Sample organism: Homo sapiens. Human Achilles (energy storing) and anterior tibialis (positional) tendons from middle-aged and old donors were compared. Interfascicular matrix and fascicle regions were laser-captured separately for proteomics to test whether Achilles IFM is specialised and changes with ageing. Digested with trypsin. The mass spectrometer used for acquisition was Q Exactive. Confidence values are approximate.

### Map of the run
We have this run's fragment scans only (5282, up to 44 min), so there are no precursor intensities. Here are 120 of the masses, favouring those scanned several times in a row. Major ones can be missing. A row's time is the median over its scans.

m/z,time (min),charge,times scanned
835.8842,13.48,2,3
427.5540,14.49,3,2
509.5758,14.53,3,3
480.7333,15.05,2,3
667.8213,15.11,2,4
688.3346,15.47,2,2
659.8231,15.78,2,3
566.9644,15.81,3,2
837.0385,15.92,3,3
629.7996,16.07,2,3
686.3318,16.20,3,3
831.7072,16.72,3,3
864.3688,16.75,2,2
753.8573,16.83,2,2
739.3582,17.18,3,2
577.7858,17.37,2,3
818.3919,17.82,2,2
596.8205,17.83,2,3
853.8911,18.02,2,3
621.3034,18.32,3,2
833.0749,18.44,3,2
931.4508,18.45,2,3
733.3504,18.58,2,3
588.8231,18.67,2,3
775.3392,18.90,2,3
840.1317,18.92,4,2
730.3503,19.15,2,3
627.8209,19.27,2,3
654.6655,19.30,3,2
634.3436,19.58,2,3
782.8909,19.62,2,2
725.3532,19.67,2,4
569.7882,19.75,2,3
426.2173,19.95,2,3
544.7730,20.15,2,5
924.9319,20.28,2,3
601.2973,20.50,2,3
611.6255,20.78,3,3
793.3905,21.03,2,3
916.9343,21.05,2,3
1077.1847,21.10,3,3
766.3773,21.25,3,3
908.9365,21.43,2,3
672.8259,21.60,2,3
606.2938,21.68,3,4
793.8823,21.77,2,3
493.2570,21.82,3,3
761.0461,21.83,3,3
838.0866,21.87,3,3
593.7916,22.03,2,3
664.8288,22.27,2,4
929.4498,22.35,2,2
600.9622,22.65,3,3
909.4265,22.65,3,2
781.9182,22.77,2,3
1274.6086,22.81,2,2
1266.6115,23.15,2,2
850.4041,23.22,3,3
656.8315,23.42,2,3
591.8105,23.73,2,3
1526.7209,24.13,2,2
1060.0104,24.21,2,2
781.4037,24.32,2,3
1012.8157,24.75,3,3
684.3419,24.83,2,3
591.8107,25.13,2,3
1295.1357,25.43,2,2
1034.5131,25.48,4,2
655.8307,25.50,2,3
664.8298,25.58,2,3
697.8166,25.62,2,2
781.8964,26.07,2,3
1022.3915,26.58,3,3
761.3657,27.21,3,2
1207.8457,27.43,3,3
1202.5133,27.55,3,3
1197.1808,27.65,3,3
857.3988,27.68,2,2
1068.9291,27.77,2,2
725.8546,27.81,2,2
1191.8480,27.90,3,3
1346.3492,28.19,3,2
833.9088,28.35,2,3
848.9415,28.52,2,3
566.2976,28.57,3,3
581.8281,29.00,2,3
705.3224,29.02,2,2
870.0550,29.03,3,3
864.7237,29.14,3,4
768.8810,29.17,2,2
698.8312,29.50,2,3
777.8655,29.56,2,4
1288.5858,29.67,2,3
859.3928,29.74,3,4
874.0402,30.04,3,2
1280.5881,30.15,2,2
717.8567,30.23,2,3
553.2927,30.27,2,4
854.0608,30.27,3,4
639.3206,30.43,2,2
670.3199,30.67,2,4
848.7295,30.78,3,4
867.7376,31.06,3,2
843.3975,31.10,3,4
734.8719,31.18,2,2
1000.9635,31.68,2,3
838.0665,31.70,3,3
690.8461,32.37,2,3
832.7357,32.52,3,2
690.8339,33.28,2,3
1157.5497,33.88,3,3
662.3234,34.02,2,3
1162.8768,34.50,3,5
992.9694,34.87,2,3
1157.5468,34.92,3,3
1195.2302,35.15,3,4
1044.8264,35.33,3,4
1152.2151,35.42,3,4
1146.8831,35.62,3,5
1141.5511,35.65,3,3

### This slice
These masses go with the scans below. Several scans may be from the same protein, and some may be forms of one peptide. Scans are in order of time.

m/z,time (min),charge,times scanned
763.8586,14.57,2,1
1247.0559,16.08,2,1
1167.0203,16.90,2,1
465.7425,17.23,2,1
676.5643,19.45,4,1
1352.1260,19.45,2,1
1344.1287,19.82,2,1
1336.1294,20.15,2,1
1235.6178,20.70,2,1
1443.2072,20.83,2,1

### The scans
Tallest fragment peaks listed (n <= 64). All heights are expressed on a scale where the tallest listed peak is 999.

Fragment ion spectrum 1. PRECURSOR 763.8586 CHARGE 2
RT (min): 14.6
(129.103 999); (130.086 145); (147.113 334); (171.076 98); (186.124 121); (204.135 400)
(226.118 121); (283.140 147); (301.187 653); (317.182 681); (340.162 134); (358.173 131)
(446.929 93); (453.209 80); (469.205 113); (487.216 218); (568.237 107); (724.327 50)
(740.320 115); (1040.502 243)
Marked peaks:
147.113  y1 +K
204.135  y2 +G
317.182  y3 +P(ox)
1040.502  y12
358.173  b4
487.216  b5 +E
129.103  y1-H2O
130.086  y1-NH3
186.124  y2-H2O
283.140  b3-H2O
340.162  b4-H2O
469.205  b5-H2O
171.076  internal P(ox)G
226.118  internal PGA
453.209  internal P(ox)GGPGA
Top hit: GDKGEP(ox)GGPGADGVP(ox)GK [10%]; GDKGEPGGP(ox)GADGVP(ox)GK [10%]; GDKGEP(ox)GGP(ox)GADGVPGK [10%]
Localization is not certain.
Source protein: Collagen alpha-1(III) chain (COL3A1, P02461), if the peptide is right

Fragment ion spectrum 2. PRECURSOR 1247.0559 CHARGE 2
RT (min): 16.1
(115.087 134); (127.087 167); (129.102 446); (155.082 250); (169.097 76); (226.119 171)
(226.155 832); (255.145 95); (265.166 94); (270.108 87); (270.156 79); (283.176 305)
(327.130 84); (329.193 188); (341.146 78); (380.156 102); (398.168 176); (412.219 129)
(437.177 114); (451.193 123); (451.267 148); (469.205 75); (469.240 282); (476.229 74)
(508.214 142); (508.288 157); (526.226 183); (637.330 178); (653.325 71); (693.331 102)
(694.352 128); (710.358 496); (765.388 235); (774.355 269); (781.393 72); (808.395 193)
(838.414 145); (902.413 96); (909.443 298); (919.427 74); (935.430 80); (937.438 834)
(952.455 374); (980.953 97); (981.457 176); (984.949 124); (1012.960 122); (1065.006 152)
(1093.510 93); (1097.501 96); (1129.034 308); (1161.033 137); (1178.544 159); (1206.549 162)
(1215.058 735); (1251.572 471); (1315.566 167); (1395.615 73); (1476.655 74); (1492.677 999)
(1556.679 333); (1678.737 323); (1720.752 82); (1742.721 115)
Marked peaks:
329.193  y3 +GPR
476.229  y4 +M(ox)
774.355  y7 +P(ox)GQ
902.413  y9 +GA
1315.566  y13
1556.679  y16 +PGS
1012.960  y21^2
1161.033  y25^2
398.168  b5
469.205  b6 +A
526.226  b7 +G
808.395  b10 +PKG
937.438  b11 +E
1178.544  b14 +PGS
255.145  y2-NH3
710.358  y7-CH4SO
781.393  y8-CH4SO
838.414  y9-CH4SO
952.455  y10-CH4SO
1251.572  y13-CH4SO
1492.677  y16-CH4SO
1678.737  y18-CH4SO
980.953  y21-CH4SO^2
1129.034  y25-CH4SO^2
380.156  b5-H2O
451.193  b6-H2O
508.214  b7-H2O
919.427  b11-H2O
909.443  a11
1215.058  precursor-CH4SO^2
226.119  internal AGP
283.176  internal GPK
341.146  internal DAGP
412.219  internal PKGE
451.267  internal PAGPK
508.288  internal PAGPKG
981.457  y21-CH4SO^2 isotope
Top hit: GDAGPAGPKGEPGSP(ox)GENGAP(ox)GQM(ox)GPR [35%]
Source protein: Collagen alpha-1(I) chain (COL1A1, P02452), if the peptide is right

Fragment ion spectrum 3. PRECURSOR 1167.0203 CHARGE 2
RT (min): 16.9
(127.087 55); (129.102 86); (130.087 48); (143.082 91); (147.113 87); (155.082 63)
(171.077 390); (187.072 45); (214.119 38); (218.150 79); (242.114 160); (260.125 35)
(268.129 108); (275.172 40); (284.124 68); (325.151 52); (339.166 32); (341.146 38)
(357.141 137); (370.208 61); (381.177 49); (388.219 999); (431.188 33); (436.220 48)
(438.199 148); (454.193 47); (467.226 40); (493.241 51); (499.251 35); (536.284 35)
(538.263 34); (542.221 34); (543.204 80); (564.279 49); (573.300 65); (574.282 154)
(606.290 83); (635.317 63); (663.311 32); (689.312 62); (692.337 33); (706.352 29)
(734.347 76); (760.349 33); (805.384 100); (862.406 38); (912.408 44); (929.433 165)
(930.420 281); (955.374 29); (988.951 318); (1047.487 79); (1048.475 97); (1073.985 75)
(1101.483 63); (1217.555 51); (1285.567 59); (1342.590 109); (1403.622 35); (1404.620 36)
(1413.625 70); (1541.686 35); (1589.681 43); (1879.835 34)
Marked peaks:
147.113  y1 +K
388.219  y4 +GPS
1047.487  y11
1403.622  y17
930.420  b11
1101.483  b14 +GGG
129.102  y1-H2O
130.087  y1-NH3
370.208  y4-H2O
912.408  b11-H2O
242.114  internal SGP
284.124  internal DPA
1404.620  y17 isotope
Top hit: QQPPHGGGGGGGGGGGAAMDPASSGPSK [60%]
Source protein: Forkhead box protein F1 (FOXF1, Q12946), if the peptide is right

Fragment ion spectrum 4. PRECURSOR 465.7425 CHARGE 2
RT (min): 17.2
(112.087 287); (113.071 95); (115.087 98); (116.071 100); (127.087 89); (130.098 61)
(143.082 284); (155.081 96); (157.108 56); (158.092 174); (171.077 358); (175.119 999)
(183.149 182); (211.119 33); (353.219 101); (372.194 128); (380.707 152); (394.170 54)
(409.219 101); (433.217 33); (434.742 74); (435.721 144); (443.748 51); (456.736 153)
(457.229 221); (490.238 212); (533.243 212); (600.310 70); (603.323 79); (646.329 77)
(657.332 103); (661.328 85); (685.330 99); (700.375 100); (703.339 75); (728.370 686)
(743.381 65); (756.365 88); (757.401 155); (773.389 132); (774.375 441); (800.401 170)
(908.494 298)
Marked peaks:
175.119  y1 +R
703.339  y7
774.375  y8 +A
685.330  b7
756.365  b8 +A
157.108  y1-H2O
158.092  y1-NH3
211.119  b2-NH3
657.332  a7
728.370  a8
456.736  precursor-H2O^2
457.229  precursor-NH3^2
112.087  imm. R-NH3
Top hit: RAGSESPAR [99%]
Source protein: C2 calcium-dependent domain-containing protein 4B (C2CD4B, A6NLJ0)

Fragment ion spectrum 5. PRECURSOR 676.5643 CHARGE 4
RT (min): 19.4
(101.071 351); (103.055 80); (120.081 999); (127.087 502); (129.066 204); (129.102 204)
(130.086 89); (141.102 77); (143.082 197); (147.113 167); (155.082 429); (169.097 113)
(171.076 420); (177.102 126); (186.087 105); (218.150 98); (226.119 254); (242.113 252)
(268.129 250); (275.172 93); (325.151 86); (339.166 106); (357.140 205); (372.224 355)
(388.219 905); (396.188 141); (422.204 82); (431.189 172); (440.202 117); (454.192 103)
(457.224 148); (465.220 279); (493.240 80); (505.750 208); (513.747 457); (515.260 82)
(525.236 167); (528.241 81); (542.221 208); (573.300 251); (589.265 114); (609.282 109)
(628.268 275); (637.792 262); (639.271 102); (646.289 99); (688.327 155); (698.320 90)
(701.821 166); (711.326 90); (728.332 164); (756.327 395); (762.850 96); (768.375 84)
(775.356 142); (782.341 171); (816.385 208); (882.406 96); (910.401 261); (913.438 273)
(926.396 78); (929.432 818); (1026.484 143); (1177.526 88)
Marked peaks:
147.113  y1 +K
218.150  y2 +A
275.172  y3 +G
388.219  y4 +P(ox)
573.300  y6 +GQ
688.327  y7 +D
816.385  y9 +GA
929.432  y10 +P(ox)
465.220  y10^2
1026.484  y11 +P
513.747  y11^2
129.066  b2 +GA
242.113  b3 +P(ox)
756.327  b8
910.401  b10 +PG
1177.526  b13 +PP(ox)G
589.265  b13^2
637.792  b14^2 +P
701.821  b16^2 +AG
775.356  b17^2 +F
129.102  y1-H2O
130.086  y1-NH3
101.071  a2
728.332  a8
882.406  a10
127.087  internal PG-CO
141.102  internal PA-CO
143.082  internal P(ox)G-CO
155.082  internal PG
169.097  internal PA
171.076  internal P(ox)G
186.087  internal GQ
226.119  internal GPA
268.129  internal GPP(ox)
325.151  internal GPP(ox)G
339.166  internal P(ox)GPA
357.140  internal AP(ox)GD
396.188  internal P(ox)GPAG
422.204  internal PGPP(ox)G
454.192  internal PP(ox)GAD
493.240  internal PP(ox)GPAG
542.221  internal P(ox)GADGQ
628.268  internal P(ox)GDRGE
120.081  imm. F
Top hit: GAP(ox)GDRGEPGPP(ox)GPAGFAGPP(ox)GADGQP(ox)GAK [45%]; GAP(ox)GDRGEP(ox)GPPGPAGFAGPP(ox)GADGQP(ox)GAK [20%]
Localization is not certain.
Source protein: Collagen alpha-1(I) chain (COL1A1, P02452), if the peptide is right

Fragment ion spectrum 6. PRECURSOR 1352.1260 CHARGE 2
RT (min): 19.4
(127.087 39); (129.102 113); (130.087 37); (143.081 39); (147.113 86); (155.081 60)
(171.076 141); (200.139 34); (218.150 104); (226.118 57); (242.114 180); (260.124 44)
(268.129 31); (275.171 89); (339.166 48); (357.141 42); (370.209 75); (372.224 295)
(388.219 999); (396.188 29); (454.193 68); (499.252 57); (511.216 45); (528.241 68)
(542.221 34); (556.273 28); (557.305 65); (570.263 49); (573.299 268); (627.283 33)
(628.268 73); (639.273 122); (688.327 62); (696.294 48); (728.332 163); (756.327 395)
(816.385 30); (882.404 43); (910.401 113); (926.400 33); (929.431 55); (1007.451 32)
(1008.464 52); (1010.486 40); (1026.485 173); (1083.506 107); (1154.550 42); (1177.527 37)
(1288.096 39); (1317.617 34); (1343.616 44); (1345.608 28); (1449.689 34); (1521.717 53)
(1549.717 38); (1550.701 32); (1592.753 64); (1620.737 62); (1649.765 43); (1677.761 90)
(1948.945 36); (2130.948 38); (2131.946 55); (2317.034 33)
Marked peaks:
147.113  y1 +K
218.150  y2 +A
275.171  y3 +G
388.219  y4 +P(ox)
573.299  y6 +GQ
688.327  y7 +D
816.385  y9 +GA
929.431  y10 +P(ox)
1026.485  y11 +P
1083.506  y12 +G
1154.550  y13 +A
1288.096  y28^2
242.114  b3 +GAP(ox)
570.263  b6 +GDR
627.283  b7 +G
756.327  b8 +E
910.401  b10 +PG
1007.451  b11 +P
1177.527  b13 +P(ox)G
1345.608  b15 +PA
1620.737  b18 +GFA
1677.761  b19 +G
1008.464  b23^2
2130.948  b24 +D
129.102  y1-H2O
130.087  y1-NH3
200.139  y2-H2O
370.209  y4-H2O
499.252  y5-NH3
556.273  y6-NH3
728.332  a8
882.404  a10
1317.617  a15
1592.753  a18
1649.765  a19
1343.616  precursor-NH3^2
127.087  internal PG-CO
143.081  internal P(ox)G-CO
155.081  internal PG
171.076  internal P(ox)G
226.118  internal GPA
268.129  internal GPP(ox)
339.166  internal P(ox)GPA
357.141  internal AP(ox)GD
396.188  internal P(ox)GPAG
454.193  internal PP(ox)GAD
511.216  internal PP(ox)GADG
542.221  internal P(ox)GADGQ
628.268  internal P(ox)GDRGE
2131.946  b24 isotope
Top hit: GAP(ox)GDRGEPGPP(ox)GPAGFAGPP(ox)GADGQP(ox)GAK [65%]
Source protein: Collagen alpha-1(I) chain (COL1A1, P02452), if the peptide is right

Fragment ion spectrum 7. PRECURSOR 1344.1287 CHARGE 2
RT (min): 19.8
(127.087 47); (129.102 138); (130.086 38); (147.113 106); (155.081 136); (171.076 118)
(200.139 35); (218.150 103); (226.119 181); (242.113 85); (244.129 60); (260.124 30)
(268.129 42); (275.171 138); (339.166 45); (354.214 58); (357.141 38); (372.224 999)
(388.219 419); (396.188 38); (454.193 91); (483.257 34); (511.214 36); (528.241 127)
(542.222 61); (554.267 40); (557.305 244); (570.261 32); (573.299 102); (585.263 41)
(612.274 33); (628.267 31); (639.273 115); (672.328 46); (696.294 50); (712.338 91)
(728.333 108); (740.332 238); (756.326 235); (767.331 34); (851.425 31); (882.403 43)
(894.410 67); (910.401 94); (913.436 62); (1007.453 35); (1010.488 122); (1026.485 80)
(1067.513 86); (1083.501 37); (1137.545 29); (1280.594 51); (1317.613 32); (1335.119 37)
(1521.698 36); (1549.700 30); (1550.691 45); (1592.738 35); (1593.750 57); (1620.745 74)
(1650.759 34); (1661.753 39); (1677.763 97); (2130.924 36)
Marked peaks:
147.113  y1 +K
218.150  y2 +A
275.171  y3 +G
372.224  y4 +P
557.305  y6 +GQ
672.328  y7 +D
913.436  y10 +P(ox)GA
1010.488  y11 +P
1067.513  y12 +G
1137.545  y25^2
242.113  b3 +GAP(ox)
570.261  b6 +GDR
756.326  b8 +GE
910.401  b10 +PG
1007.453  b11 +P
1549.700  b17
1620.745  b18 +A
1677.763  b19 +G
129.102  y1-H2O
130.086  y1-NH3
200.139  y2-H2O
354.214  y4-H2O
483.257  y5-NH3
728.333  a8
882.403  a10
1521.698  a17
1592.738  a18
1335.119  precursor-H2O^2
127.087  internal PG-CO
155.081  internal PG
171.076  internal P(ox)G
226.119  internal QP
268.129  internal GPP(ox)
339.166  internal P(ox)GPA
357.141  internal AP(ox)GD
396.188  internal P(ox)GPAG
454.193  internal PP(ox)GAD
511.214  internal PP(ox)GADG
542.222  internal P(ox)GADGQ
628.267  internal P(ox)GDRGE
1550.691  b17 isotope
1593.750  a18 isotope
Top hit: GAP(ox)GDRGEPGPP(ox)GPAGFAGPP(ox)GADGQPGAK [60%]; GAPGDRGEP(ox)GPP(ox)GPAGFAGPP(ox)GADGQPGAK [5%]
Localization is not certain.
Source protein: Collagen alpha-1(I) chain (COL1A1, P02452), if the peptide is right

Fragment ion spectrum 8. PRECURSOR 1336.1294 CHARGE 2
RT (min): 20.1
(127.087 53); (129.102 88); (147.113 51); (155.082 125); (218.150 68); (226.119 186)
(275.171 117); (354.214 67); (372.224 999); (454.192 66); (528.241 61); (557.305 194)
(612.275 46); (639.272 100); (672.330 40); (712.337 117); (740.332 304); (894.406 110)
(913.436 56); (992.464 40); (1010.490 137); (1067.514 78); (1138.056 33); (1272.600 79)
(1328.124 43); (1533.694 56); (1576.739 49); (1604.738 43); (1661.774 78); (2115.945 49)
Marked peaks:
147.113  y1 +K
218.150  y2 +A
275.171  y3 +G
372.224  y4 +P
557.305  y6 +GQ
672.330  y7 +D
913.436  y10 +P(ox)GA
1010.490  y11 +P
1067.514  y12 +G
226.119  b3 +GAP
740.332  b8
894.406  b10 +PG
1533.694  b17
1604.738  b18 +A
1661.774  b19 +G
129.102  y1-H2O
354.214  y4-H2O
712.337  a8
127.087  internal PG-CO
155.082  internal PG
454.192  internal PP(ox)GAD
612.275  internal PGDRGE
Top hit: GAPGDRGEPGPP(ox)GPAGFAGPP(ox)GADGQPGAK [35%]
Source protein: Collagen alpha-1(I) chain (COL1A1, P02452), if the peptide is right

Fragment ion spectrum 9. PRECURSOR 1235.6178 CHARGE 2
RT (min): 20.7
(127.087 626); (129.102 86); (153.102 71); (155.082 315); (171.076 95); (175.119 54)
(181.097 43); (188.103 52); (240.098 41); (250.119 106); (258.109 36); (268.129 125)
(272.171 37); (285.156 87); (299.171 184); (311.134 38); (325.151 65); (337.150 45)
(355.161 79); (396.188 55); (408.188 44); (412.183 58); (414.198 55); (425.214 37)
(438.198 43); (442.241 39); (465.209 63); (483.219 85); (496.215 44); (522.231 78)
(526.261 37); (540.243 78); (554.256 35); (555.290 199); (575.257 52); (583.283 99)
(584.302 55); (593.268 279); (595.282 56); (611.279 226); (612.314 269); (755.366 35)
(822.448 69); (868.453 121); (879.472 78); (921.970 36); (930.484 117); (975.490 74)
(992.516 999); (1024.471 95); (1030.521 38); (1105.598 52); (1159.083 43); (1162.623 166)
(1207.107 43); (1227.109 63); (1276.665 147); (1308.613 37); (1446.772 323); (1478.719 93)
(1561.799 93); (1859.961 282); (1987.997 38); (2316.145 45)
Marked peaks:
175.119  y1 +R
272.171  y2 +P
442.241  y4 +P(ox)G
555.290  y5 +P(ox)
612.314  y6 +G
822.448  y8 +PI
879.472  y9 +G
992.516  y10 +P(ox)
1105.598  y11 +L
1162.623  y12 +G
1276.665  y13 +N
1446.772  y15 +GL
1561.799  y16 +D
1859.961  y19 +P(ox)GK
930.484  y19^2
2316.145  y25
1207.107  y26^2 +P
155.082  b2 +GP
268.129  b3 +P(ox)
325.151  b4 +G
412.183  b5 +S
483.219  b6 +A
540.243  b7 +G
611.279  b8 +A
1024.471  b12
1308.613  b15 +GLN
1478.719  b17 +GL
425.214  y4-NH3
595.282  y6-NH3
975.490  y10-NH3
921.970  y19-NH3^2
250.119  b3-H2O
465.209  b6-H2O
522.231  b7-H2O
593.268  b8-H2O
127.087  a2
583.283  a8
1227.109  precursor-NH3^2
171.076  internal P(ox)G
240.098  internal P(ox)GS-H2O
258.109  internal P(ox)GS
285.156  internal GLN
299.171  internal P(ox)GK
355.161  internal PP(ox)GS
414.198  internal P(ox)GKD
584.302  internal P(ox)GKDGL
Top hit: GPP(ox)GSAGAP(ox)GKDGLNGLP(ox)GPIGP(ox)P(ox)GPR [70%]
Source protein: Collagen alpha-1(I) chain (COL1A1, P02452), if the peptide is right

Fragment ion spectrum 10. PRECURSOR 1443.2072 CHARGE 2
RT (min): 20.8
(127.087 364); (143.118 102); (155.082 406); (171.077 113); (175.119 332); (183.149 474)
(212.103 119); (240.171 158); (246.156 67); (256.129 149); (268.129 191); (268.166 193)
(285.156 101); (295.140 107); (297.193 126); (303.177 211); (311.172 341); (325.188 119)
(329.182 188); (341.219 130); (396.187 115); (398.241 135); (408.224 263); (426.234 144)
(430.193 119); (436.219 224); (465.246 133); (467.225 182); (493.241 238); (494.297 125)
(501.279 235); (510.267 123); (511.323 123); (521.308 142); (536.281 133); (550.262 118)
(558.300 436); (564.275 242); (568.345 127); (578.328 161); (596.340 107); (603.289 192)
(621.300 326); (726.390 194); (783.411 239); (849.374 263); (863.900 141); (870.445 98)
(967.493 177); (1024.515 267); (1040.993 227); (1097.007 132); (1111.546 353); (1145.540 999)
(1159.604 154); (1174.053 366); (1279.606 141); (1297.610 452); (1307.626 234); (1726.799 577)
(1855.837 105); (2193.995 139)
Marked peaks:
175.119  y1 +R
246.156  y2 +A
303.177  y3 +G
501.279  y5 +PT
558.300  y6 +G
726.390  y8 +PA
783.411  y9 +G
870.445  y10 +S
967.493  y11 +P
1024.515  y12 +G
1111.546  y13 +S
1297.610  y15 +GE
1097.007  y25^2
1145.540  y26^2 +P
1174.053  y27^2 +G
1307.626  y30^2 +GPI
329.182  b4
426.234  b5 +P
596.340  b7 +IG
1279.606  y15-H2O
311.172  b4-H2O
408.224  b5-H2O
521.308  b6-H2O
578.328  b7-H2O
143.118  a2
398.241  a5
568.345  a7
127.087  internal GP-CO
155.082  internal GP
171.077  internal P(ox)G
256.129  internal TGP
268.129  internal GPP(ox)
268.166  internal GPI
325.188  internal GPIG
430.193  internal DKGE
467.225  internal PSGPAG
Top hit: GLTGPIGPP(ox)GP(ox)AGAP(ox)GDKGESGPSGPAGPTGAR [60%]; GLTGPIGP(ox)P(ox)GPAGAP(ox)GDKGESGPSGPAGPTGAR [15%]
Localization is not certain.
Source protein: Collagen alpha-1(I) chain (COL1A1, P02452), if the peptide is right

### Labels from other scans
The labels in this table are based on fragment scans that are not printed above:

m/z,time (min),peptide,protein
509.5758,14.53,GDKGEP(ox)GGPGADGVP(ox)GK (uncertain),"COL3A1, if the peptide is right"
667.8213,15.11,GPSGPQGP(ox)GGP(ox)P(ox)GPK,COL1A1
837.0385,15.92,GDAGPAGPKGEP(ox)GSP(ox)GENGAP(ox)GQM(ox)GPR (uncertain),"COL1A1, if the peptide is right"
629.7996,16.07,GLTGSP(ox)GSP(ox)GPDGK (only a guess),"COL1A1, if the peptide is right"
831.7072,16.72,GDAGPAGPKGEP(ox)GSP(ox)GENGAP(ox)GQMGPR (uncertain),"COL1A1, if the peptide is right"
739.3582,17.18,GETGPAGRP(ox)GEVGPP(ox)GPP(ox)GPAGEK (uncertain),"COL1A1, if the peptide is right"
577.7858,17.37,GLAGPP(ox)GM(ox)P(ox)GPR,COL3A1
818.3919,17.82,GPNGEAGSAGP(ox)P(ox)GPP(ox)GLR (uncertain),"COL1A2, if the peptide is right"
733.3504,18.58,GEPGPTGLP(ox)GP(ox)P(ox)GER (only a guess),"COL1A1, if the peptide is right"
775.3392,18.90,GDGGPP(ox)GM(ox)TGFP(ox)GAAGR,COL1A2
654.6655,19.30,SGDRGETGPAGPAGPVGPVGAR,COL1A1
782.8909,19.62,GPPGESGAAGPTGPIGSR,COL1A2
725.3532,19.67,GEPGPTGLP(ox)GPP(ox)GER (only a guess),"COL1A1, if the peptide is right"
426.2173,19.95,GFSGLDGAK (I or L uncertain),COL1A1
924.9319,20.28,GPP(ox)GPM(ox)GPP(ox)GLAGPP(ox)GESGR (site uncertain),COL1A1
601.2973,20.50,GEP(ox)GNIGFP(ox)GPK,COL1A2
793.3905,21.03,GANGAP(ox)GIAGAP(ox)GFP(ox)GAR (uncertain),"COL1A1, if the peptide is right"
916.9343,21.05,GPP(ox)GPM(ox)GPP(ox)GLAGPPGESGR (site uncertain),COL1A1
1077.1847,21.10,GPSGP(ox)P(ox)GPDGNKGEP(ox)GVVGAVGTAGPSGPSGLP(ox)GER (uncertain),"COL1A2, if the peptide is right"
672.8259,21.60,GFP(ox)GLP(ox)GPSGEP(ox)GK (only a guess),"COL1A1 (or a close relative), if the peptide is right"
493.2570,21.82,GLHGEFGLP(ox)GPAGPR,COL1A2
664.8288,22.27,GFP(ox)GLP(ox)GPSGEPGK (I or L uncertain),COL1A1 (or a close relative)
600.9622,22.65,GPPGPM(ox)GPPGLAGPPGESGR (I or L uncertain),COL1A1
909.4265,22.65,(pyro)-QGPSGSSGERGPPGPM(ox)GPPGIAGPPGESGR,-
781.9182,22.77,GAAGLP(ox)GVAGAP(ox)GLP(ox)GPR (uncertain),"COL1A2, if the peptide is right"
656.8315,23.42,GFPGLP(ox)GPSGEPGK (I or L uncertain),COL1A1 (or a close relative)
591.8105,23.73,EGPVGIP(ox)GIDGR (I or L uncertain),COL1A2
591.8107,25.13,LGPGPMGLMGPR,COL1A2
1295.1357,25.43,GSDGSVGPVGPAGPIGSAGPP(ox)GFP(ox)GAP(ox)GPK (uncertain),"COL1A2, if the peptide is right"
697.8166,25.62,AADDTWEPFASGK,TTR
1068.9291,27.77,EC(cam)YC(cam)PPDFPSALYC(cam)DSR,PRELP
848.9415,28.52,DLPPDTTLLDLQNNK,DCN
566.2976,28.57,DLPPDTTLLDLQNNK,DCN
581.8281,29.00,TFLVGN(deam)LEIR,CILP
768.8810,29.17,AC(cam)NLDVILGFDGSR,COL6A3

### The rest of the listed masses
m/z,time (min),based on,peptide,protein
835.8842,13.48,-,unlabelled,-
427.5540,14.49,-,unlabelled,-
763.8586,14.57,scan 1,GDKGEP(ox)GGPGADGVP(ox)GK (only a guess),"COL3A1, if the peptide is right"
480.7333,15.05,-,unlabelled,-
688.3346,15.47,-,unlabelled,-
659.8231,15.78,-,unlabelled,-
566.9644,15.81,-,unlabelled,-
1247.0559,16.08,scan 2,GDAGPAGPKGEPGSP(ox)GENGAP(ox)GQM(ox)GPR (only a guess),"COL1A1, if the peptide is right"
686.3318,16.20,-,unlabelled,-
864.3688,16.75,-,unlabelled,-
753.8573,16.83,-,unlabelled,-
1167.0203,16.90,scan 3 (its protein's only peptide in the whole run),QQPPHGGGGGGGGGGGAAMDPASSGPSK (uncertain),"FOXF1, if the peptide is right (rests on one peptide)"
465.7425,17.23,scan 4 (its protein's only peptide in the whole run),RAGSESPAR,C2CD4B (rests on one peptide)
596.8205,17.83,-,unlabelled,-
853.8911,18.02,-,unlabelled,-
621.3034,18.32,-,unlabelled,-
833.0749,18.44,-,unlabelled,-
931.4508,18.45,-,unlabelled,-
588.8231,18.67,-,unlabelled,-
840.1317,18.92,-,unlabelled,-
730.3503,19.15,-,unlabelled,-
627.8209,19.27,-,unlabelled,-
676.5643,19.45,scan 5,GAP(ox)GDRGEPGPP(ox)GPAGFAGPP(ox)GADGQP(ox)GAK (only a guess),"COL1A1, if the peptide is right"
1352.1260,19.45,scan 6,GAP(ox)GDRGEPGPP(ox)GPAGFAGPP(ox)GADGQP(ox)GAK (uncertain),"COL1A1, if the peptide is right"
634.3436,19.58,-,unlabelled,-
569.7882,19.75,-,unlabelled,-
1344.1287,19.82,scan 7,GAP(ox)GDRGEPGPP(ox)GPAGFAGPP(ox)GADGQPGAK (uncertain),"COL1A1, if the peptide is right"
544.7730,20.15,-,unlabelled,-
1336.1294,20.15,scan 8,GAPGDRGEPGPP(ox)GPAGFAGPP(ox)GADGQPGAK (only a guess),"COL1A1, if the peptide is right"
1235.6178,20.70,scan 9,GPP(ox)GSAGAP(ox)GKDGLNGLP(ox)GPIGP(ox)P(ox)GPR (uncertain),"COL1A1, if the peptide is right"
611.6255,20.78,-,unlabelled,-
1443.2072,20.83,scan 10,GLTGPIGPP(ox)GP(ox)AGAP(ox)GDKGESGPSGPAGPTGAR (uncertain),"COL1A1, if the peptide is right"
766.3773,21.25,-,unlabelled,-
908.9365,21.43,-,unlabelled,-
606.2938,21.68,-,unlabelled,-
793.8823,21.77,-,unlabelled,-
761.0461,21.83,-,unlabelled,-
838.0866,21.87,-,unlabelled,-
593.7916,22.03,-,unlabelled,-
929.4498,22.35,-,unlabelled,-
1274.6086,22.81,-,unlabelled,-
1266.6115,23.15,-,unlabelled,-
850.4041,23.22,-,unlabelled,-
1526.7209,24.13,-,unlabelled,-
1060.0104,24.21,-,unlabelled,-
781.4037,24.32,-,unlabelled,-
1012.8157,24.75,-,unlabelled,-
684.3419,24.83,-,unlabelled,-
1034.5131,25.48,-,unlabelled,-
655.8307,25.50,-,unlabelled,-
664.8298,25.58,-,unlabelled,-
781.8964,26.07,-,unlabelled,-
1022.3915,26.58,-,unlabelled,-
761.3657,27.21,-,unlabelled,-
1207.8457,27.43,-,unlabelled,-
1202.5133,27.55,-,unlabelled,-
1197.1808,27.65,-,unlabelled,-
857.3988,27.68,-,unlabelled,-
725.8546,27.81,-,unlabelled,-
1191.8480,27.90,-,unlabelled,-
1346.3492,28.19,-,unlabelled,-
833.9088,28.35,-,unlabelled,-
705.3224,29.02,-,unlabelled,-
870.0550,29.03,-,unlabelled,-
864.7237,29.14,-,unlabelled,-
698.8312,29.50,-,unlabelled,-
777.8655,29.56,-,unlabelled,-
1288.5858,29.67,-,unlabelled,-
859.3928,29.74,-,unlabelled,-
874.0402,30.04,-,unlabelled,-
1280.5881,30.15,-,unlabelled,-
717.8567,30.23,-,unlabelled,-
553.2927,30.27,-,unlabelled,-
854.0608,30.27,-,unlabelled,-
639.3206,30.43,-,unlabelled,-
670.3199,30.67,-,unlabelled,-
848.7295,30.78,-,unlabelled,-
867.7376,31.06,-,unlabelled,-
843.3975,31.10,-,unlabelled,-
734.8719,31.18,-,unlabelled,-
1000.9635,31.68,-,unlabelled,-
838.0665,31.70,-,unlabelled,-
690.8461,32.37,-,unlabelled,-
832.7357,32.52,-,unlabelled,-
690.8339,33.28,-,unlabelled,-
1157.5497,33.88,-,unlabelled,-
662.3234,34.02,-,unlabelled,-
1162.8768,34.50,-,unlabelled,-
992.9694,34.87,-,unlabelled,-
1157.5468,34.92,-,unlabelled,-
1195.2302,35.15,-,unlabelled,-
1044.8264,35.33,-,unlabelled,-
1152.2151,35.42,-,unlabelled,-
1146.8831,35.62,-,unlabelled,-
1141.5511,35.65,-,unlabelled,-